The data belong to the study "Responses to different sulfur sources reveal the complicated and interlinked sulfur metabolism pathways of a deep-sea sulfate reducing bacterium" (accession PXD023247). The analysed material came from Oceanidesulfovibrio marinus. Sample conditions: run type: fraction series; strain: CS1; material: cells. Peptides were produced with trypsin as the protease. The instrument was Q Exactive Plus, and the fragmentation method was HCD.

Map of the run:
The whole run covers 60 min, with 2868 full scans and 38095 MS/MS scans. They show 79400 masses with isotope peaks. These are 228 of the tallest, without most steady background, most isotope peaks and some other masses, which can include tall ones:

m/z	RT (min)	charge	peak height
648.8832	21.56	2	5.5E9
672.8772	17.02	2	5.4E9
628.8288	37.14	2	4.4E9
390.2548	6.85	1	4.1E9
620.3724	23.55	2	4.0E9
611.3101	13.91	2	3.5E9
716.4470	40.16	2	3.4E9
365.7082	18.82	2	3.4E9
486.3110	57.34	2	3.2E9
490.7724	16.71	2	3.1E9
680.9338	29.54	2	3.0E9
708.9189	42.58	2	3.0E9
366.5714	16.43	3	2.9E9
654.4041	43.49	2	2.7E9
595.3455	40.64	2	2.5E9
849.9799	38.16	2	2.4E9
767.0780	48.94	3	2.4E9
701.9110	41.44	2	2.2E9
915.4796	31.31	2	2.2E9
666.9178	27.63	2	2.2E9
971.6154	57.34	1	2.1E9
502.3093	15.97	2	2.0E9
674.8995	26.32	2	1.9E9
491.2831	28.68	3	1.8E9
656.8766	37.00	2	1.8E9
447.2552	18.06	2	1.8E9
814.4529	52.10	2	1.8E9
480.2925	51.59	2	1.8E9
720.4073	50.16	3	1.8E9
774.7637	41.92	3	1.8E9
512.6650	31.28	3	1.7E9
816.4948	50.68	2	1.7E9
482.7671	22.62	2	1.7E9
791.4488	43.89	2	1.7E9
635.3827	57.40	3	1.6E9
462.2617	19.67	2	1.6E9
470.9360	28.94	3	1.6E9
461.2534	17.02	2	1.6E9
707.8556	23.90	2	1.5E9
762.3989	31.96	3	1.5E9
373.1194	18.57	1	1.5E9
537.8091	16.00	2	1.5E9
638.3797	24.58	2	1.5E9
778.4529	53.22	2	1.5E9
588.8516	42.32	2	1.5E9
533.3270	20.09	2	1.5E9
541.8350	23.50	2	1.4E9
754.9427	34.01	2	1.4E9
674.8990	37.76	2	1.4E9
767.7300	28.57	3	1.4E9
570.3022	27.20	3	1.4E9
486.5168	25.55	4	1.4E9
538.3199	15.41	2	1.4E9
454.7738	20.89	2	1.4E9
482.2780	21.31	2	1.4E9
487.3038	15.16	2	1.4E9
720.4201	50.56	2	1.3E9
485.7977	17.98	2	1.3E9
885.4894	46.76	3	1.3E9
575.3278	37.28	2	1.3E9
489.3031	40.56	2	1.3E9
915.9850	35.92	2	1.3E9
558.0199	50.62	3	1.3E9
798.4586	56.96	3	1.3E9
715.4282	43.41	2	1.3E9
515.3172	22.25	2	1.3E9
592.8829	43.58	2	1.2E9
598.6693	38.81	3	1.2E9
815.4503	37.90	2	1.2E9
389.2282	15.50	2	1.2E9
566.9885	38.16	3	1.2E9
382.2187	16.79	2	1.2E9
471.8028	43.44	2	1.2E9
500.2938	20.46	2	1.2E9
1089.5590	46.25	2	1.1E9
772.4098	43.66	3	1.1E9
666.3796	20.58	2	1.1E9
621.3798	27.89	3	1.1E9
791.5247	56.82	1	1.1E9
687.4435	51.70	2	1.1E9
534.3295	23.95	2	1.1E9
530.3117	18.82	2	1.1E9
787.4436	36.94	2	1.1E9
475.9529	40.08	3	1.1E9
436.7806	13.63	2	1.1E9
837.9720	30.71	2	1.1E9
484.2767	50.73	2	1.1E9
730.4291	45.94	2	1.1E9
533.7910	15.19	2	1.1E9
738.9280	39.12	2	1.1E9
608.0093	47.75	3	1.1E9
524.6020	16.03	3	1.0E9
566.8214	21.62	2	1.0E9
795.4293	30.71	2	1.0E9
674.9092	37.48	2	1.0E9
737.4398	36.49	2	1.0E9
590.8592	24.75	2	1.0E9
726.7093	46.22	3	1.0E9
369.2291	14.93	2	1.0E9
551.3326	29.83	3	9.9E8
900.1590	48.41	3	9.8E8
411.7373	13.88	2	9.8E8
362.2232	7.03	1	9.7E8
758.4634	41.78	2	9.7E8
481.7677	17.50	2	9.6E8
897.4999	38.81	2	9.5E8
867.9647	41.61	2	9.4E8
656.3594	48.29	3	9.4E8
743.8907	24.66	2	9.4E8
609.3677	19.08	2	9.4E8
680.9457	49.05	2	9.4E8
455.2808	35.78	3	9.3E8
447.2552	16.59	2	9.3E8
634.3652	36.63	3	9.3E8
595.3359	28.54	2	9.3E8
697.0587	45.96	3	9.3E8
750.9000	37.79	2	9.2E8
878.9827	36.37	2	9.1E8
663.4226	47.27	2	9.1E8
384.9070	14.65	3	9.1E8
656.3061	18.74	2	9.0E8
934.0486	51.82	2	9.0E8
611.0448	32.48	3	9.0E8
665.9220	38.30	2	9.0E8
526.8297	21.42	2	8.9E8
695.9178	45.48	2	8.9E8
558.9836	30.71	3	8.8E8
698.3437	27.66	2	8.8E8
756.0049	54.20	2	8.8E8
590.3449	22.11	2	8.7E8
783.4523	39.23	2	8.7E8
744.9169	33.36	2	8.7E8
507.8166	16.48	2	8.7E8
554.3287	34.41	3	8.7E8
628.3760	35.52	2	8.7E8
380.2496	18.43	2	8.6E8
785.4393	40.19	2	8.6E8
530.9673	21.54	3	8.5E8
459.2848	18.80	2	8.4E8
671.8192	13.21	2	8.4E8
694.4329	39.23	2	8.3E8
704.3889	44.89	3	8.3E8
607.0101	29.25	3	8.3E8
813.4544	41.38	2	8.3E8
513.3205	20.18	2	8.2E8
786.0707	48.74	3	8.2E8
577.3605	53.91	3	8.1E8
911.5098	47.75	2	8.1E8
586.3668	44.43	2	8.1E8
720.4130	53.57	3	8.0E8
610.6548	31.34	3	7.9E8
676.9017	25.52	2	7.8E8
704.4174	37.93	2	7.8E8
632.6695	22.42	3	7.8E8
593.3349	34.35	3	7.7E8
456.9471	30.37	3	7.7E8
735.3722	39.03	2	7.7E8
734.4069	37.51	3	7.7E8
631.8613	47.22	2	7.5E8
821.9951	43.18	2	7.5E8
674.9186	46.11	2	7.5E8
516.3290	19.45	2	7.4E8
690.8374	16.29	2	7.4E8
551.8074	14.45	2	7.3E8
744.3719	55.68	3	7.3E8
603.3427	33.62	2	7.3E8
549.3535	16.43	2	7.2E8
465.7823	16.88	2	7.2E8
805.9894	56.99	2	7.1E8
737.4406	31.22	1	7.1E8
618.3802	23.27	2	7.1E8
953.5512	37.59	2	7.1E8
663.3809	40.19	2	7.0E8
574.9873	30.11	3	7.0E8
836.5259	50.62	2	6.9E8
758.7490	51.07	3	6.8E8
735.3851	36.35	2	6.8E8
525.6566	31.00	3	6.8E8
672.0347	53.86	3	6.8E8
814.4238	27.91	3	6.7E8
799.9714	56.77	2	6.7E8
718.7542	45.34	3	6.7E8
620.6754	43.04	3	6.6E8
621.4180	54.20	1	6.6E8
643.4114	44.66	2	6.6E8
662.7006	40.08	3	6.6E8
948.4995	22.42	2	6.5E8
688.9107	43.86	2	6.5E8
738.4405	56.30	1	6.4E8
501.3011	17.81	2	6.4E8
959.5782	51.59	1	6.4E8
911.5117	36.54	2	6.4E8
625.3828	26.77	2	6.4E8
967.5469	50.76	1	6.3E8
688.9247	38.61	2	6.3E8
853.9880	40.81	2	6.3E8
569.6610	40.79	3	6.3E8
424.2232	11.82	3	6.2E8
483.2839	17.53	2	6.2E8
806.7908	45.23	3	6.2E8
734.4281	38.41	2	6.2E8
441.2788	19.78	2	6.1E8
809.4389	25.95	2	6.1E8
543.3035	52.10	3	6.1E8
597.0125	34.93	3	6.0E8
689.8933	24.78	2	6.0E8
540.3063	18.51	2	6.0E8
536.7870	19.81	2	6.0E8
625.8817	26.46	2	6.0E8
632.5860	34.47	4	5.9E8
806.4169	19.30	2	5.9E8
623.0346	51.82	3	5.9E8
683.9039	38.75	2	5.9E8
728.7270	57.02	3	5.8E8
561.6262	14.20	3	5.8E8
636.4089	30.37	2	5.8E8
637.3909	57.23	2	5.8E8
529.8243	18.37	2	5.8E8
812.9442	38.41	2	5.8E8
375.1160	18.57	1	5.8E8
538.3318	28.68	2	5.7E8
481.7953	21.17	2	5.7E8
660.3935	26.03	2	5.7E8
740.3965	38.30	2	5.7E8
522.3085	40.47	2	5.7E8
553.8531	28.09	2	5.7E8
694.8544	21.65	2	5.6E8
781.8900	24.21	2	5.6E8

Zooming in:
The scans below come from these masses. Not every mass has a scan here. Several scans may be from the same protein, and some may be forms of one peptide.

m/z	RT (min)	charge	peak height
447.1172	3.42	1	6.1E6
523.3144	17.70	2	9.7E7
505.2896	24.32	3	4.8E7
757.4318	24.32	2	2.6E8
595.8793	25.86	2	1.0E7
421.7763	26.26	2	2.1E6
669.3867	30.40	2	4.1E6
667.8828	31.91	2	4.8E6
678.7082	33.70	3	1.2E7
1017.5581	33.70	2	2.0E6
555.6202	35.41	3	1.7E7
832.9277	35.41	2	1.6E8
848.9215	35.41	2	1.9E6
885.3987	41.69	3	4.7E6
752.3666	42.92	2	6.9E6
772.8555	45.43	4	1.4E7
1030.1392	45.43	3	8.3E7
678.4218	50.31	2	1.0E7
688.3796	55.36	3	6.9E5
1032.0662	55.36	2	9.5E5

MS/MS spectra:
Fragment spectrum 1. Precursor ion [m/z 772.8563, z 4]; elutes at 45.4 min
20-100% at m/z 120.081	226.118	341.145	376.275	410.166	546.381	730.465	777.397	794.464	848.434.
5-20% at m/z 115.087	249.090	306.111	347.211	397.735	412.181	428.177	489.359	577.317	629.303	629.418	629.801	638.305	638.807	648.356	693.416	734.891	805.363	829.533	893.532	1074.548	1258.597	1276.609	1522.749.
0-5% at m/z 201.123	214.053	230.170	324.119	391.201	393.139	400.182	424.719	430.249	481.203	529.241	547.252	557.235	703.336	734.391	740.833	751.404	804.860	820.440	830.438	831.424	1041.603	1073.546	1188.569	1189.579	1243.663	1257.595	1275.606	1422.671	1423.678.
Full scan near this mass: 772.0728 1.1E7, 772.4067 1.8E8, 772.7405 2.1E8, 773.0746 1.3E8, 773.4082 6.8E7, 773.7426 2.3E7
Best hit: (+229.16)-HNNPC(+57.02)GAAWNEAGVATALQNAFDC(+57.02)DR
Probability: 60%
Lower-ranked matches: none
Source protein: IMP cyclohydrolase (DQK91_04830, A0A6P1ZNU9), if the peptide is right
Marked peaks: 740.833: b11^2+ | 804.860: b13^2+ | 120.081: Imm-F | 230.170: intact tag | 805.363: b13^2+ M+1
Likely also present: (+229.16)-EAFAEAPQDSFVTM(+15.99)GIK(+229.16), charge 3, m/z 772.41; its peaks: 376.275: y1 | 430.249: b2 | 489.359: y2 | 546.381: y3 | 577.317: b3 | 648.356: b4 | 693.416: y4 | 777.397: b5 | 794.464: y5 | 848.434: b6 | 893.532: y6 | 1073.546: b8 | 1188.569: b9 | 1275.606: b10 | 1422.671: b11

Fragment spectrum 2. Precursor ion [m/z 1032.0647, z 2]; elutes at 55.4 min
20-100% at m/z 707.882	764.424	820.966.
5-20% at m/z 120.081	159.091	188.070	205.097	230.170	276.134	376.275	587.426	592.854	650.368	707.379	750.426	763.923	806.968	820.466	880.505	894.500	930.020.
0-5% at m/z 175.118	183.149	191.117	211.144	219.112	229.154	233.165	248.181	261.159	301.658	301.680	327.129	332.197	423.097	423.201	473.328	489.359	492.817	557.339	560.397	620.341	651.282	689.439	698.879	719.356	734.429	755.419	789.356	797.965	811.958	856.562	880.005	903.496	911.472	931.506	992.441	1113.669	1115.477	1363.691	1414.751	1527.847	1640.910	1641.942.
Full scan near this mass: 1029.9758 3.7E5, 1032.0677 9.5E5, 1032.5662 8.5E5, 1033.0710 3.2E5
Best hit: (+229.16)-K(+229.16)PTAQEADDLLFAW
Probability: 99%
Lower-ranked matches: none
Source protein: IMP cyclohydrolase (DQK91_04830, A0A6P1ZNU9)
Marked peaks: 205.097: y1 | 276.134: y2 | 423.201: y3 | 587.426: b1 | 856.562: b4 | 1113.669: b6 | 592.854: b7^2+ | 650.368: b8^2+ | 1414.751: b9 | 707.882: b9^2+ | 1527.847: b10 | 764.424: b10^2+ | 1640.910: b11 | 820.966: b11^2+ | 894.500: b12^2+ | 930.020: b13^2+ | 698.879: b9-18^2+ | 755.419: b10-18^2+ | 811.958: b11-18^2+ | 191.117: FA-28 internal | 219.112: FA internal | 233.165: LF-28 internal | 261.159: LF internal | 332.197: LFA internal | 120.081: Imm-F | 159.091: Imm-W | 230.170: intact tag

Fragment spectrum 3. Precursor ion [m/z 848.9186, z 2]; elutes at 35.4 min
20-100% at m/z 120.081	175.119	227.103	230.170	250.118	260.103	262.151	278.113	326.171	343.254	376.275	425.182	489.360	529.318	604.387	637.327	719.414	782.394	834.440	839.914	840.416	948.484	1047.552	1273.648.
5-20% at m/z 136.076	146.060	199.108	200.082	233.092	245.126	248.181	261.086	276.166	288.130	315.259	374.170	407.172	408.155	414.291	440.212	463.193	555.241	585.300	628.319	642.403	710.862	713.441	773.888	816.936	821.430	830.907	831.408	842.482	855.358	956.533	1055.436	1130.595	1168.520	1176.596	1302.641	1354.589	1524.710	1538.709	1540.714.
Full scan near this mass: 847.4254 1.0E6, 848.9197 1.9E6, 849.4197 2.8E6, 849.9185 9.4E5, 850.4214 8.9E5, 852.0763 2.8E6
Best hit: (+229.16)-LADIAENSSSW(+31.99)SR
Probability: 90%
Lower-ranked matches: none
Source protein: SnoaL-like domain-containing protein (E8L03_19715, A0ABX6NK71)
Marked peaks: 175.119: y1 | 262.151: y2 | 855.358: y7 | 1055.436: y9 | 1168.520: y10 | 1354.589: y12 | 343.254: b1 | 414.291: b2 | 529.318: b3 | 642.403: b4 | 713.441: b5 | 842.482: b6 | 956.533: b7 | 1130.595: b9 | 245.126: y2-17 | 463.193: y3-17 | 315.259: a1 | 839.914: precursor-18^2+ | 230.170: intact tag | 840.416: precursor-18^2+ M+1

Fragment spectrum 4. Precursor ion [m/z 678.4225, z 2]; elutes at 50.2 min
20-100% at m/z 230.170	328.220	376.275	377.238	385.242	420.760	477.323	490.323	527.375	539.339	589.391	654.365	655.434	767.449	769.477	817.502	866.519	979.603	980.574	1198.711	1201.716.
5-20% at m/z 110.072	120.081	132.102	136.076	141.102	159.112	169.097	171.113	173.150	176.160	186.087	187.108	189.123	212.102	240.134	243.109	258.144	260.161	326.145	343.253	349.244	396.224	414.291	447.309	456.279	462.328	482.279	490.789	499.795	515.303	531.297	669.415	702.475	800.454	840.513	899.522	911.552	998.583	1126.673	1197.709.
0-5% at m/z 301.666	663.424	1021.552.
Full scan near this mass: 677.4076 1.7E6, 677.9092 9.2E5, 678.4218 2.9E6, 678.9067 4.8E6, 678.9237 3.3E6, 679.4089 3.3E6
Best hit: (+229.16)-FIVLDYK(+229.16)
Probability: 99%
Lower-ranked matches: none
Source protein: PD-(D/E)XK nuclease family protein (E8L03_05775, A0ABX6NFE1)
Marked peaks: 376.275: y1 | 539.339: y2 | 654.365: y3 | 767.449: y4 | 866.519: y5 | 979.603: y6 | 377.238: b1 | 490.323: b2 | 589.391: b3 | 702.475: b4 | 817.502: b5 | 980.574: b6 | 349.244: a1 | 462.328: a2 | 669.415: precursor-18^2+ | 120.081: Imm-F | 136.076: Imm-Y | 230.170: intact tag

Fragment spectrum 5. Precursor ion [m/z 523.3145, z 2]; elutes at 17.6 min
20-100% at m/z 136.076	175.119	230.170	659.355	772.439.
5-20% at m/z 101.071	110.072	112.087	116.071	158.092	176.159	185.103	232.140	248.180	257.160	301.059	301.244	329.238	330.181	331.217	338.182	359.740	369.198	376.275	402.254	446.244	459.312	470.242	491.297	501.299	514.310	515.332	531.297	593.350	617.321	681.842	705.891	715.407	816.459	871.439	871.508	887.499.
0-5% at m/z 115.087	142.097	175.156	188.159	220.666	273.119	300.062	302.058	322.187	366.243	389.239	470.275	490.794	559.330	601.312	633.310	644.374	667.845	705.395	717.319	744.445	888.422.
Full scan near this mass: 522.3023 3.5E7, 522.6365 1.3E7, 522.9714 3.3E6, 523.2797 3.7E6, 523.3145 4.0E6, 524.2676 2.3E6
Best hit: (+229.16)-TAEQLVR
Probability: 99%
Lower-ranked matches: none
Source protein: SnoaL-like domain-containing protein (E8L03_19715, A0ABX6NK71)
Marked peaks: 175.119: y1 | 515.332: y4 | 644.374: y5 | 715.407: y6 | 331.217: b1 | 402.254: b2 | 531.297: b3 | 659.355: b4 | 772.439: b5 | 871.508: b6 | 158.092: y1-17 | 257.160: y2-17 | 744.445: a5 | 514.310: precursor-18^2+ | 101.071: Imm-Q | 112.087: Imm-R-17 | 230.170: intact tag

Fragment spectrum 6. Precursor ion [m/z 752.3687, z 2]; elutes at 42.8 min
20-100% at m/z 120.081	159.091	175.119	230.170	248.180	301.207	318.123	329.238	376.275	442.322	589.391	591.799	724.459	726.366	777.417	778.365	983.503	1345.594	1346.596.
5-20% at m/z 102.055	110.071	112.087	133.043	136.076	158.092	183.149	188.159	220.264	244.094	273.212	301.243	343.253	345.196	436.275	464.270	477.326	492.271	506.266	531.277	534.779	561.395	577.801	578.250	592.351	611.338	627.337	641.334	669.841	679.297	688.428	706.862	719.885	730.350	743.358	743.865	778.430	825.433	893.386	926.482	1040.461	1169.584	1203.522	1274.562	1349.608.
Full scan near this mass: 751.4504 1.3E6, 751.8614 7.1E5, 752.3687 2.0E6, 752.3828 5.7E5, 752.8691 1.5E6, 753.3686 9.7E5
Best hit: (+229.16)-AYFDVTGWC(+57.02)R
Probability: 99%
Lower-ranked matches: none
Source protein: SnoaL-like domain-containing protein (E8L03_19715, A0ABX6NK71)
Marked peaks: 175.119: y1 | 578.250: y4 | 679.297: y5 | 778.365: y6 | 893.386: y7 | 1040.461: y8 | 1203.522: y9 | 301.207: b1 | 464.270: b2 | 611.338: b3 | 726.366: b4 | 825.433: b5 | 926.482: b6 | 983.503: b7 | 1169.584: b8 | 158.092: y1-17 | 318.123: y2-17 | 273.212: a1 | 436.275: a2 | 743.358: precursor-18^2+ | 112.087: Imm-R-17 | 120.081: Imm-F | 133.043: Imm-C(cam) | 136.076: Imm-Y | 159.091: Imm-W | 230.170: intact tag | 743.865: precursor-18^2+ M+1

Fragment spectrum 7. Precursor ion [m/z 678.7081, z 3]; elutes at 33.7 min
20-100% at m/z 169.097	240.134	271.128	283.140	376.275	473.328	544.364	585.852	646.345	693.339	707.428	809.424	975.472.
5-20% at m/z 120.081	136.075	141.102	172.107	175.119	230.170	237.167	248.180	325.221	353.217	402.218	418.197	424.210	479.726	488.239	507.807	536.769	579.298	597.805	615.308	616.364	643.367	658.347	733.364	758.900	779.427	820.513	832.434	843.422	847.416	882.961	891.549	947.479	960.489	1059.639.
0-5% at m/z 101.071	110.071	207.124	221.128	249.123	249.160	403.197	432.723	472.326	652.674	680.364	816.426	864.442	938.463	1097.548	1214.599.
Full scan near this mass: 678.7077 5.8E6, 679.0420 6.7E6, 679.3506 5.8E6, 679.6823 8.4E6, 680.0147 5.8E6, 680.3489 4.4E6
Best hit: (+229.16)-YGENPGQPAALYAPK(+229.16)
Probability: 99%
Lower-ranked matches: none
Source protein: IMP cyclohydrolase (DQK91_04830, A0A6P1ZNU9)
Marked peaks: 376.275: y1 | 473.328: y2 | 237.167: y2^2+ | 544.364: y3 | 707.428: y4 | 820.513: y5 | 891.549: y6 | 1059.639: y8 | 579.298: b3 | 693.339: b4 | 847.416: b6 | 975.472: b7 | 1214.599: b10 | 947.479: a7 | 240.134: PAA internal | 283.140: PGQ internal | 353.217: PAAL internal | 101.071: Imm-Q | 136.075: Imm-Y | 230.170: intact tag

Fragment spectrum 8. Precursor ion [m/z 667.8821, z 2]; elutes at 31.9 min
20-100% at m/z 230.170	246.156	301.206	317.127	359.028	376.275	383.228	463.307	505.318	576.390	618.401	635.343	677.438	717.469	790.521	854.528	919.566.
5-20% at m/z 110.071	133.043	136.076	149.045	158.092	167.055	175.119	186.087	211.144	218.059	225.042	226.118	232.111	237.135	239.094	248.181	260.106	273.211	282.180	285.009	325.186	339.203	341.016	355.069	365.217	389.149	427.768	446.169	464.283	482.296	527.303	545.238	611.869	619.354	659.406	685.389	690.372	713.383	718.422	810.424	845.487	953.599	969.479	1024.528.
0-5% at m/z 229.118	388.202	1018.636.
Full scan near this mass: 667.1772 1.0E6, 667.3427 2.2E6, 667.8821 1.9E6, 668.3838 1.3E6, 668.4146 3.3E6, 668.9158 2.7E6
Best hit: VGC(+57.02)VEITISK(+229.16)
Probability: 99%
Lower-ranked matches: none
Source protein: IMP cyclohydrolase (DQK91_04830, A0A6P1ZNU9)
Marked peaks: 376.275: y1 | 463.307: y2 | 576.390: y3 | 677.438: y4 | 790.521: y5 | 919.566: y6 | 1018.636: y7 | 317.127: b3 | 545.238: b5 | 389.149: C(+57.02)VE internal | 446.169: GC(+57.02)VE internal | 133.043: Imm-C(cam) | 230.170: intact tag

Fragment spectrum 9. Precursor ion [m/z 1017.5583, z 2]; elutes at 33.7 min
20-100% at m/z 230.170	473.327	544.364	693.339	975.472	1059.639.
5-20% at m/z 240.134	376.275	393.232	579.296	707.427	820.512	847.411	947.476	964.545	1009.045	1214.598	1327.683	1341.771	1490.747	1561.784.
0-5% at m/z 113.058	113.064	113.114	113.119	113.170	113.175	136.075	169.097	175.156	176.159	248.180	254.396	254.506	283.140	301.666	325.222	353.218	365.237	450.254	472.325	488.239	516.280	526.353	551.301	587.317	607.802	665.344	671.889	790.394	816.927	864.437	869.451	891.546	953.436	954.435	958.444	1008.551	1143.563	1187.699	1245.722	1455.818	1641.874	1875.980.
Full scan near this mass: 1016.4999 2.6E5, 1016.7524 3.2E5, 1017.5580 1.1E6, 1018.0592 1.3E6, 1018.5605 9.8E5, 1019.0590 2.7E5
The same neutral mass as scan 7, in a different charge state and at about the same time. Shared peaks include scan 7's b10, y1, y2, y3, y4, y5, y6 and y8.
Best hit: (+229.16)-YGENPGQPAALYAPK(+229.16)
Probability: 99%
Lower-ranked matches: none
Source protein: IMP cyclohydrolase (DQK91_04830, A0A6P1ZNU9)
Marked peaks: 376.275: y1 | 473.327: y2 | 544.364: y3 | 707.427: y4 | 820.512: y5 | 891.546: y6 | 1059.639: y8 | 1187.699: y9 | 1341.771: y11 | 1455.818: y12 | 1641.874: y14 | 393.232: b1 | 450.254: b2 | 579.296: b3 | 693.339: b4 | 790.394: b5 | 847.411: b6 | 975.472: b7 | 1143.563: b9 | 1214.598: b10 | 1327.683: b11 | 1490.747: b12 | 1561.784: b13 | 526.353: y3-18 | 958.444: b7-17 | 365.237: a1 | 551.301: a3 | 665.344: a4 | 947.476: a7 | 1008.551: precursor-18^2+ | 1009.045: precursor-17^2+ | 169.097: PA internal | 240.134: PAA internal | 283.140: PGQ internal | 353.218: PAAL internal | 516.280: PAALY internal | 587.317: PAALYA internal | 136.075: Imm-Y | 230.170: intact tag

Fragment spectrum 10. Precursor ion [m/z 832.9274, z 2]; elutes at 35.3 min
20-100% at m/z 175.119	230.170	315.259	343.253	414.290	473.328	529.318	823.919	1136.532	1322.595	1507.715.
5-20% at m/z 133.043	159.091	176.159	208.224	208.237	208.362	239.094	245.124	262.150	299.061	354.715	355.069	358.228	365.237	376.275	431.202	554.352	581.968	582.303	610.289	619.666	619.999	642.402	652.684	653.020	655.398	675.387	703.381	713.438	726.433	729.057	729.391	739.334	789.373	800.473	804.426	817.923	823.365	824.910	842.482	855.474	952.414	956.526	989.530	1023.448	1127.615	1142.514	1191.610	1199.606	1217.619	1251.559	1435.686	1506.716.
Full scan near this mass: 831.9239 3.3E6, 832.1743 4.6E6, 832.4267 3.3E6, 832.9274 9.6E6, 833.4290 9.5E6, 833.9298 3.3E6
Relative to scan 3, this peptide measures about 31.98 Da lighter. Shared peaks include scan 3's b2, b3, b4, b5, b6, b7, y1 and y2. Moved by the same mass: scan 3's y7 to 823.365, y9 to 1023.448, y10 to 1136.532, y12 to 1322.595.
Best hit: (+229.16)-LADIAENSSSWSR
Probability: 99%
Lower-ranked matches: none
Source protein: SnoaL-like domain-containing protein (E8L03_19715, A0ABX6NK71)
Marked peaks: 175.119: y1 | 262.150: y2 | 823.365: y7 | 952.414: y8 | 1023.448: y9 | 1136.532: y10 | 1251.559: y11 | 1322.595: y12 | 343.253: b1 | 414.290: b2 | 529.318: b3 | 642.402: b4 | 713.438: b5 | 842.482: b6 | 956.526: b7 | 1217.619: b10 | 245.124: y2-17 | 431.202: y3-17 | 1199.606: b10-18 | 315.259: a1 | 823.919: precursor-18^2+ | 159.091: Imm-W | 230.170: intact tag

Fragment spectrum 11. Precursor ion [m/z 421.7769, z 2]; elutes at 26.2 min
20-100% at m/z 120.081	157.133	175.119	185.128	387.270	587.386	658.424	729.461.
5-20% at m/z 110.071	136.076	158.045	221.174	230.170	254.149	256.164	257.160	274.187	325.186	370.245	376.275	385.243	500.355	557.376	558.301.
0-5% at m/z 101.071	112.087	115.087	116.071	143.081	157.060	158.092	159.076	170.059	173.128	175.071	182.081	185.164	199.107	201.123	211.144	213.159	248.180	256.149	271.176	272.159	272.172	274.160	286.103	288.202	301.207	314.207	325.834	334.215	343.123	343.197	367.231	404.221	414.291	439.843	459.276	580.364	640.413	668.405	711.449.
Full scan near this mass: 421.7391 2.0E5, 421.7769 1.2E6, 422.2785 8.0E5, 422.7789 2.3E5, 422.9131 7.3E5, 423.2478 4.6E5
Best hit: IAASILVR
Probability: 99%
Lower-ranked matches: none
Source protein: SnoaL-like domain-containing protein (E8L03_19715, A0ABX6NK71)
Marked peaks: 175.119: y1 | 274.187: y2 | 387.270: y3 | 500.355: y4 | 587.386: y5 | 658.424: y6 | 729.461: y7 | 185.128: b2 | 256.164: b3 | 343.197: b4 | 158.092: y1-17 | 257.160: y2-17 | 370.245: y3-17 | 640.413: y6-18 | 711.449: y7-18 | 325.186: b4-18 | 157.133: a2 | 115.087: AA-28 internal | 143.081: AA internal | 159.076: AS internal | 173.128: SI-28 internal | 185.164: LV-28 internal | 201.123: SI internal | 213.159: LV internal | 254.149: ASI-18 internal | 272.159: ASI internal | 314.207: SIL internal | 385.243: ASIL internal | 112.087: Imm-R-17

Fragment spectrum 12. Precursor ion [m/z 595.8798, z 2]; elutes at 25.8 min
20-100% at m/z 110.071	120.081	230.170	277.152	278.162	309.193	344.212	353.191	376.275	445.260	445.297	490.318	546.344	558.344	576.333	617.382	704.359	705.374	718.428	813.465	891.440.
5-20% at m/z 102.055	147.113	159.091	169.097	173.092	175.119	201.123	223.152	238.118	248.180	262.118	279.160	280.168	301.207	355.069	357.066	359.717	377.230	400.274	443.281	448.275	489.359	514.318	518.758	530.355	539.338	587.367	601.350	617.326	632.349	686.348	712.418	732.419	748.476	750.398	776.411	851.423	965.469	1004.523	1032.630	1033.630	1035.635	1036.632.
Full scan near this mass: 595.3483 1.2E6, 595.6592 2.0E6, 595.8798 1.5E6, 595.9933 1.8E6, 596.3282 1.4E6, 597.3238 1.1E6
Best hit: (+229.16)-NVTSALK(+229.16)
Probability: 90%
Lower-ranked matches: none
Source protein: Crossover junction endodeoxyribonuclease RuvC (ruvC, A0A6P1ZLR3)
Marked peaks: 376.275: y1 | 489.359: y2 | 748.476: y5 | 344.212: b1 | 443.281: b2 | 587.367: precursor-17^2+ | 230.170: intact tag

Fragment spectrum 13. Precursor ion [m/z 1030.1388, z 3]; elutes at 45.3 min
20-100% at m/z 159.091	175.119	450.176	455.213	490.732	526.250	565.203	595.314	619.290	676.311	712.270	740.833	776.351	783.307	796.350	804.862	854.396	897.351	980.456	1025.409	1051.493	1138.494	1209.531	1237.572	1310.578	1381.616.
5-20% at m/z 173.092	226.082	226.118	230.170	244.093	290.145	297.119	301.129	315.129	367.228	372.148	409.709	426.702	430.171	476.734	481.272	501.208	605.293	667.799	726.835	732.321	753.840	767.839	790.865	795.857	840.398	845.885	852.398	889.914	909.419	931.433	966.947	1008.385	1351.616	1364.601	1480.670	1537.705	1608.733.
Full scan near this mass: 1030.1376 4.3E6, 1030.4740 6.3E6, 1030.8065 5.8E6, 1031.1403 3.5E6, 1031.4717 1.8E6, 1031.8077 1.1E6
Best hit: (+229.16)-HNNPC(+57.02)GAAWNEAGVATALQNAFDC(+57.02)DR
Probability: 99%
Lower-ranked matches: none
Source protein: IMP cyclohydrolase (DQK91_04830, A0A6P1ZNU9)
Marked peaks: 175.119: y1 | 290.145: y2 | 450.176: y3 | 565.203: y4 | 712.270: y5 | 783.307: y6 | 897.351: y7 | 1025.409: y8 | 1138.494: y9 | 1209.531: y10 | 1310.578: y11 | 1381.616: y12 | 1537.705: y14 | 367.228: b1 | 481.272: b2 | 595.314: b3 | 852.398: b5 | 426.702: b5^2+ | 909.419: b6 | 455.213: b6^2+ | 980.456: b7 | 490.732: b7^2+ | 1051.493: b8 | 526.250: b8^2+ | 1237.572: b9 | 619.290: b9^2+ | 1351.616: b10 | 676.311: b10^2+ | 1480.670: b11 | 740.833: b11^2+ | 776.351: b12^2+ | 804.862: b13^2+ | 854.396: b14^2+ | 889.914: b15^2+ | 1008.385: y8-17 | 1364.601: y12-17 | 667.799: b10-17^2+ | 732.321: b11-17^2+ | 767.839: b12-17^2+ | 795.857: b13-18^2+ | 796.350: b13-17^2+ | 845.885: b14-17^2+ | 931.433: b16-18^2+ | 966.947: b17-18^2+ | 173.092: AT internal | 226.082: NE-18 internal | 244.093: NE internal | 297.119: NEA-18 internal | 301.129: WN internal | 315.129: NEA internal | 372.148: NEAG internal | 430.171: WNE internal | 501.208: AWNE internal | 159.091: Imm-W | 230.170: intact tag

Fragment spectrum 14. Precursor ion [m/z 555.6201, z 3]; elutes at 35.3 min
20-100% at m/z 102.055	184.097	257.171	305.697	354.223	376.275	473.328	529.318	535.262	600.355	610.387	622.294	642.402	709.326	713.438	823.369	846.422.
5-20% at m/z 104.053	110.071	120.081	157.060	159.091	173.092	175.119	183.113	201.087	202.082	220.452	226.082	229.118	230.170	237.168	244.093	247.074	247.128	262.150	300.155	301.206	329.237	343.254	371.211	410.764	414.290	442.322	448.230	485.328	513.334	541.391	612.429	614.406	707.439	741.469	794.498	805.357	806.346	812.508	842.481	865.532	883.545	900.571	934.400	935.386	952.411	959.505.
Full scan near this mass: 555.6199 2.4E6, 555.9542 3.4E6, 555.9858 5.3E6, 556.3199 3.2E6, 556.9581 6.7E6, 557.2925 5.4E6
The same neutral mass as scan 10, in a different charge state and at about the same time. Shared peaks include scan 10's b3, b4, b5, b6, y1, y2, y7 and y8.
Best hit: (+229.16)-LADIAENSSSWSR
Probability: 99%
Lower-ranked matches: none
Source protein: SnoaL-like domain-containing protein (E8L03_19715, A0ABX6NK71)
Marked peaks: 175.119: y1 | 262.150: y2 | 448.230: y3 | 535.262: y4 | 622.294: y5 | 709.326: y6 | 823.369: y7 | 952.411: y8 | 343.254: b1 | 414.290: b2 | 529.318: b3 | 642.402: b4 | 713.438: b5 | 842.481: b6 | 805.357: y7-18 | 806.346: y7-17 | 934.400: y8-18 | 935.386: y8-17 | 614.406: a4 | 300.155: ADI internal | 102.055: Imm-E | 159.091: Imm-W | 230.170: intact tag
Likely also present: (+229.16)-ALADMDLPPHK(+229.16), charge 3, m/z 555.99; its peaks: 376.275: y1 | 485.328: b3 | 513.334: y2 | 600.355: b4 | 610.387: y3 | 707.439: y4 | 846.422: b6 | 959.505: b7

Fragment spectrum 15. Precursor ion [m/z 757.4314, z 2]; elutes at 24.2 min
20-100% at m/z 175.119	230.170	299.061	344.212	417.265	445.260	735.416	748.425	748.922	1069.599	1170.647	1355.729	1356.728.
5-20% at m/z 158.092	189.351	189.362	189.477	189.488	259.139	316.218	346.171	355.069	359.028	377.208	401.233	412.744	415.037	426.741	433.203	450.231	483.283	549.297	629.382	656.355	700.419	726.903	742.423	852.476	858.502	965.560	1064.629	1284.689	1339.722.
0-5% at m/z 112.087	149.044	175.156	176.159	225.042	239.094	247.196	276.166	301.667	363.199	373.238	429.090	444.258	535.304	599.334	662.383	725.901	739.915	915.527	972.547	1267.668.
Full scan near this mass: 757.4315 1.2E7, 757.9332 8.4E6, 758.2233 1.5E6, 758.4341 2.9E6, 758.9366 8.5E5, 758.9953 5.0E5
Best hit: (+229.16)-NTPGGPVLVSSTR
Probability: 99%
Lower-ranked matches: none
Source protein: IMP cyclohydrolase (DQK91_04830, A0A6P1ZNU9)
Marked peaks: 175.119: y1 | 276.166: y2 | 363.199: y3 | 450.231: y4 | 549.297: y5 | 662.383: y6 | 858.502: y8 | 915.527: y9 | 972.547: y10 | 1069.599: y11 | 535.304: y11^2+ | 1170.647: y12 | 344.212: b1 | 445.260: b2 | 599.334: b4 | 656.355: b5 | 852.476: b7 | 965.560: b8 | 1064.629: b9 | 158.092: y1-17 | 259.139: y2-17 | 346.171: y3-17 | 433.203: y4-17 | 316.218: a1 | 417.265: a2 | 748.425: precursor-18^2+ | 748.922: precursor-17^2+ | 112.087: Imm-R-17 | 230.170: intact tag

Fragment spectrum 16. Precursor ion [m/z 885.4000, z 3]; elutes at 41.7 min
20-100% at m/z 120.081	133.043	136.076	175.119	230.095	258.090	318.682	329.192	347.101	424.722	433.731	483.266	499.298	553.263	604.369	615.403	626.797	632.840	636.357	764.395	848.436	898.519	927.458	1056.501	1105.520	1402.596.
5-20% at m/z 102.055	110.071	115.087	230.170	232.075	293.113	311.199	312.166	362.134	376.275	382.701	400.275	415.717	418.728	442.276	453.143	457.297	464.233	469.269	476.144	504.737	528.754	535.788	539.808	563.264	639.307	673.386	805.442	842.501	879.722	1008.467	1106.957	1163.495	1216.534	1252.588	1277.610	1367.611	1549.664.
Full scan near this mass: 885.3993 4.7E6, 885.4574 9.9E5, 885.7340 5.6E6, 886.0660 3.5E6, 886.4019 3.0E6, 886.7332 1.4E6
Best hit: (+229.16)-GIGFC(+57.02)YEC(+57.02)ADFPC(+57.02)PDHGLPGR
Probability: 99%
Lower-ranked matches: none
Source protein: DUF3795 domain-containing protein (DQK91_03945, A0A6P1ZJD8)
Marked peaks: 175.119: y1 | 329.192: y3 | 442.276: y4 | 499.298: y5 | 636.357: y6 | 318.682: y6^2+ | 848.436: y8 | 424.722: y8^2+ | 1008.467: y9 | 504.737: y9^2+ | 1105.520: y10 | 553.263: y10^2+ | 1252.588: y11 | 626.797: y11^2+ | 1367.611: y12 | 400.275: b2 | 457.297: b3 | 604.369: b4 | 764.395: b5 | 927.458: b6 | 1056.501: b7 | 1216.534: b8 | 1402.596: b10 | 1549.664: b11 | 1106.957: b17^2+ | 1163.495: b18^2+ | 312.166: y3-17 | 415.717: y8-18^2+ | 879.722: precursor-17^3+ | 230.095: PC(+57.02)-28 internal | 232.075: C(+57.02)A internal | 258.090: PC(+57.02) internal | 293.113: YE internal | 347.101: C(+57.02)AD internal | 453.143: C(+57.02)YE internal | 476.144: EC(+57.02)AD internal | 102.055: Imm-E | 110.071: Imm-H | 120.081: Imm-F | 133.043: Imm-C(cam) | 136.076: Imm-Y | 230.170: intact tag

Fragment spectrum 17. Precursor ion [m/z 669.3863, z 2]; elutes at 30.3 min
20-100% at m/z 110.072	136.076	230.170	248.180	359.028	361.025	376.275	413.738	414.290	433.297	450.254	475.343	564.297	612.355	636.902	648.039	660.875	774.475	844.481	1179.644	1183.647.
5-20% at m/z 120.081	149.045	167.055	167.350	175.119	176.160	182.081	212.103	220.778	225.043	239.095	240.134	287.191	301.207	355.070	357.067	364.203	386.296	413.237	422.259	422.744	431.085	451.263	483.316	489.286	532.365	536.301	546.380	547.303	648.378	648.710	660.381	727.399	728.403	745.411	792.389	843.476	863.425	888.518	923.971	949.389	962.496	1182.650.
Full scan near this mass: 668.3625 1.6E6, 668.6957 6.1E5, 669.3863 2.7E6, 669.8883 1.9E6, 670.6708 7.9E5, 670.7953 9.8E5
Best hit: (+229.16)-GYNPMAVK(+229.16)
Probability: 99%
Lower-ranked matches: none
Source protein: Crossover junction endodeoxyribonuclease RuvC (ruvC, A0A6P1ZLR3)
Marked peaks: 376.275: y1 | 475.343: y2 | 546.380: y3 | 774.475: y5 | 888.518: y6 | 287.191: b1 | 450.254: b2 | 564.297: b3 | 792.389: b5 | 863.425: b6 | 962.496: b7 | 422.259: a2 | 536.301: a3 | 660.381: precursor-18^2+ | 660.875: precursor-17^2+ | 136.076: Imm-Y | 230.170: intact tag

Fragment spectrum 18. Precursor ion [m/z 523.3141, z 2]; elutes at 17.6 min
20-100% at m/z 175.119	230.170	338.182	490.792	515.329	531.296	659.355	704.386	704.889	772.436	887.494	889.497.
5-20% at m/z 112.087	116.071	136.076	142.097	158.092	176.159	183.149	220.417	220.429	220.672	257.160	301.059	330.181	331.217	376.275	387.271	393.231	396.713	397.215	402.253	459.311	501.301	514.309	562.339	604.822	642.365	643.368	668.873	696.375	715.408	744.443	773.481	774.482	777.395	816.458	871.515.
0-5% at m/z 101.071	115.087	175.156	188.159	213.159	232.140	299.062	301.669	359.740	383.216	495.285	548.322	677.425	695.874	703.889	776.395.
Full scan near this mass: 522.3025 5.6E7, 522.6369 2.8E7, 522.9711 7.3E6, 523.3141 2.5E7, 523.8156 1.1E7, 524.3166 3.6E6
The same precursor as scan 5 and at about the same time. Recurring here: scan 5's b1, b2, b3, b4, b5, y1, y4 and y6.
Best hit: (+229.16)-TAEQLVR
Probability: 99%
Lower-ranked matches: none
Source protein: SnoaL-like domain-containing protein (E8L03_19715, A0ABX6NK71)
Marked peaks: 175.119: y1 | 387.271: y3 | 515.329: y4 | 715.408: y6 | 331.217: b1 | 402.253: b2 | 531.296: b3 | 659.355: b4 | 772.436: b5 | 158.092: y1-17 | 257.160: y2-17 | 744.443: a5 | 514.309: precursor-18^2+ | 101.071: Imm-Q | 112.087: Imm-R-17 | 230.170: intact tag

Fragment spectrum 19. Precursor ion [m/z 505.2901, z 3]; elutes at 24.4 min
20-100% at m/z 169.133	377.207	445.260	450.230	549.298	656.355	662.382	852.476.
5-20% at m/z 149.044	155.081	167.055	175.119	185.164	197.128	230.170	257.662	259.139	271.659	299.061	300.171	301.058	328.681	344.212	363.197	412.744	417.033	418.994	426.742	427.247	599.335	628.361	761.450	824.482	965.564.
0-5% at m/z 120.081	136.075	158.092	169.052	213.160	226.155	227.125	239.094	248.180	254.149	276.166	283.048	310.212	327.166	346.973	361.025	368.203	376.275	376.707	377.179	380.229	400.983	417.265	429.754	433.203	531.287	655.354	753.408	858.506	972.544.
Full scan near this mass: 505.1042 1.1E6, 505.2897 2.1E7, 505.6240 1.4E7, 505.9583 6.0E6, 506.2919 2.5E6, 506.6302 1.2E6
The same neutral mass as scan 15, in a different charge state and at about the same time. Recurring here: that scan's y1, y2, y3, y4, y5, y6, y8 and y10.
Best hit: (+229.16)-NTPGGPVLVSSTR
Probability: 99%
Lower-ranked matches: none
Source protein: IMP cyclohydrolase (DQK91_04830, A0A6P1ZNU9)
Marked peaks: 175.119: y1 | 276.166: y2 | 363.197: y3 | 450.230: y4 | 549.298: y5 | 662.382: y6 | 761.450: y7 | 858.506: y8 | 429.754: y8^2+ | 972.544: y10 | 344.212: b1 | 445.260: b2 | 599.335: b4 | 656.355: b5 | 753.408: b6 | 852.476: b7 | 965.564: b8 | 158.092: y1-17 | 259.139: y2-17 | 433.203: y4-17 | 531.287: y5-18 | 427.247: b2-18 | 417.265: a2 | 628.361: a5 | 824.482: a7 | 155.081: PG internal | 169.133: PV-28 internal | 185.164: VL-28 internal | 197.128: PV internal | 213.160: VL internal | 254.149: GPV internal | 310.212: PVL internal | 230.170: intact tag

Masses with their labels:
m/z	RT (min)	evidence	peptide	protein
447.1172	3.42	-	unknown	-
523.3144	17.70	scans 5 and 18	(+229.16)-TAEQLVR	SnoaL-like domain-containing protein (A0ABX6NK71)
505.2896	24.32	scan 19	(+229.16)-NTPGGPVLVSSTR	IMP cyclohydrolase (A0A6P1ZNU9)
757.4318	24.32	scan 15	(+229.16)-NTPGGPVLVSSTR	IMP cyclohydrolase (A0A6P1ZNU9)
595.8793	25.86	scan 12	(+229.16)-NVTSALK(+229.16)	ruvC
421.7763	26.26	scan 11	IAASILVR	SnoaL-like domain-containing protein (A0ABX6NK71)
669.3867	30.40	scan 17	(+229.16)-GYNPMAVK(+229.16)	ruvC
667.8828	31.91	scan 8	VGC(+57.02)VEITISK(+229.16)	IMP cyclohydrolase (A0A6P1ZNU9)
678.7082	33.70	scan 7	(+229.16)-YGENPGQPAALYAPK(+229.16)	IMP cyclohydrolase (A0A6P1ZNU9)
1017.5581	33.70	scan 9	(+229.16)-YGENPGQPAALYAPK(+229.16)	IMP cyclohydrolase (A0A6P1ZNU9)
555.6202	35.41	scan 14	(+229.16)-LADIAENSSSWSR	SnoaL-like domain-containing protein (A0ABX6NK71)
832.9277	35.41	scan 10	(+229.16)-LADIAENSSSWSR	SnoaL-like domain-containing protein (A0ABX6NK71)
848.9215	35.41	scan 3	(+229.16)-LADIAENSSSW(+31.99)SR	SnoaL-like domain-containing protein (A0ABX6NK71)
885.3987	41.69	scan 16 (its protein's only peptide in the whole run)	(+229.16)-GIGFC(+57.02)YEC(+57.02)ADFPC(+57.02)PDHGLPGR	DUF3795 domain-containing protein (A0A6P1ZJD8) (rests on one peptide)
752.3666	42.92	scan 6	(+229.16)-AYFDVTGWC(+57.02)R	SnoaL-like domain-containing protein (A0ABX6NK71)
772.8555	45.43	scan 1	(+229.16)-HNNPC(+57.02)GAAWNEAGVATALQNAFDC(+57.02)DR (uncertain)	IMP cyclohydrolase (A0A6P1ZNU9), if the peptide is right
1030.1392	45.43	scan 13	(+229.16)-HNNPC(+57.02)GAAWNEAGVATALQNAFDC(+57.02)DR	IMP cyclohydrolase (A0A6P1ZNU9)
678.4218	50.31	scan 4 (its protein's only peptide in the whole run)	(+229.16)-FIVLDYK(+229.16)	PD-(D/E)XK nuclease family protein (A0ABX6NFE1) (rests on one peptide)
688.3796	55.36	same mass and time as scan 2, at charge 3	(+229.16)-K(+229.16)PTAQEADDLLFAW	IMP cyclohydrolase (A0A6P1ZNU9)
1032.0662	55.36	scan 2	(+229.16)-K(+229.16)PTAQEADDLLFAW	IMP cyclohydrolase (A0A6P1ZNU9)

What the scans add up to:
- Scans 2, 7, 8, 9, 13, 15 and 19: 5 peptides of IMP cyclohydrolase (DQK91_04830, A0A6P1ZNU9). These scans cover residues 47-61, 74-86, 126-151, 262-275 and 305-314 of its 426 residues. Scan 1 may belong here too.
- Scans 3, 5, 6, 10, 11, 14 and 18: 4 peptides of SnoaL-like domain-containing protein (E8L03_19715, A0ABX6NK71). These scans cover residues 4-16, 74-80, 88-97 and 117-124 of its 154 residues.
- Scans 12 and 17: 2 peptides of Crossover junction endodeoxyribonuclease RuvC (ruvC, A0A6P1ZLR3). These scans cover residues 77-83 and 104-111 of its 175 residues.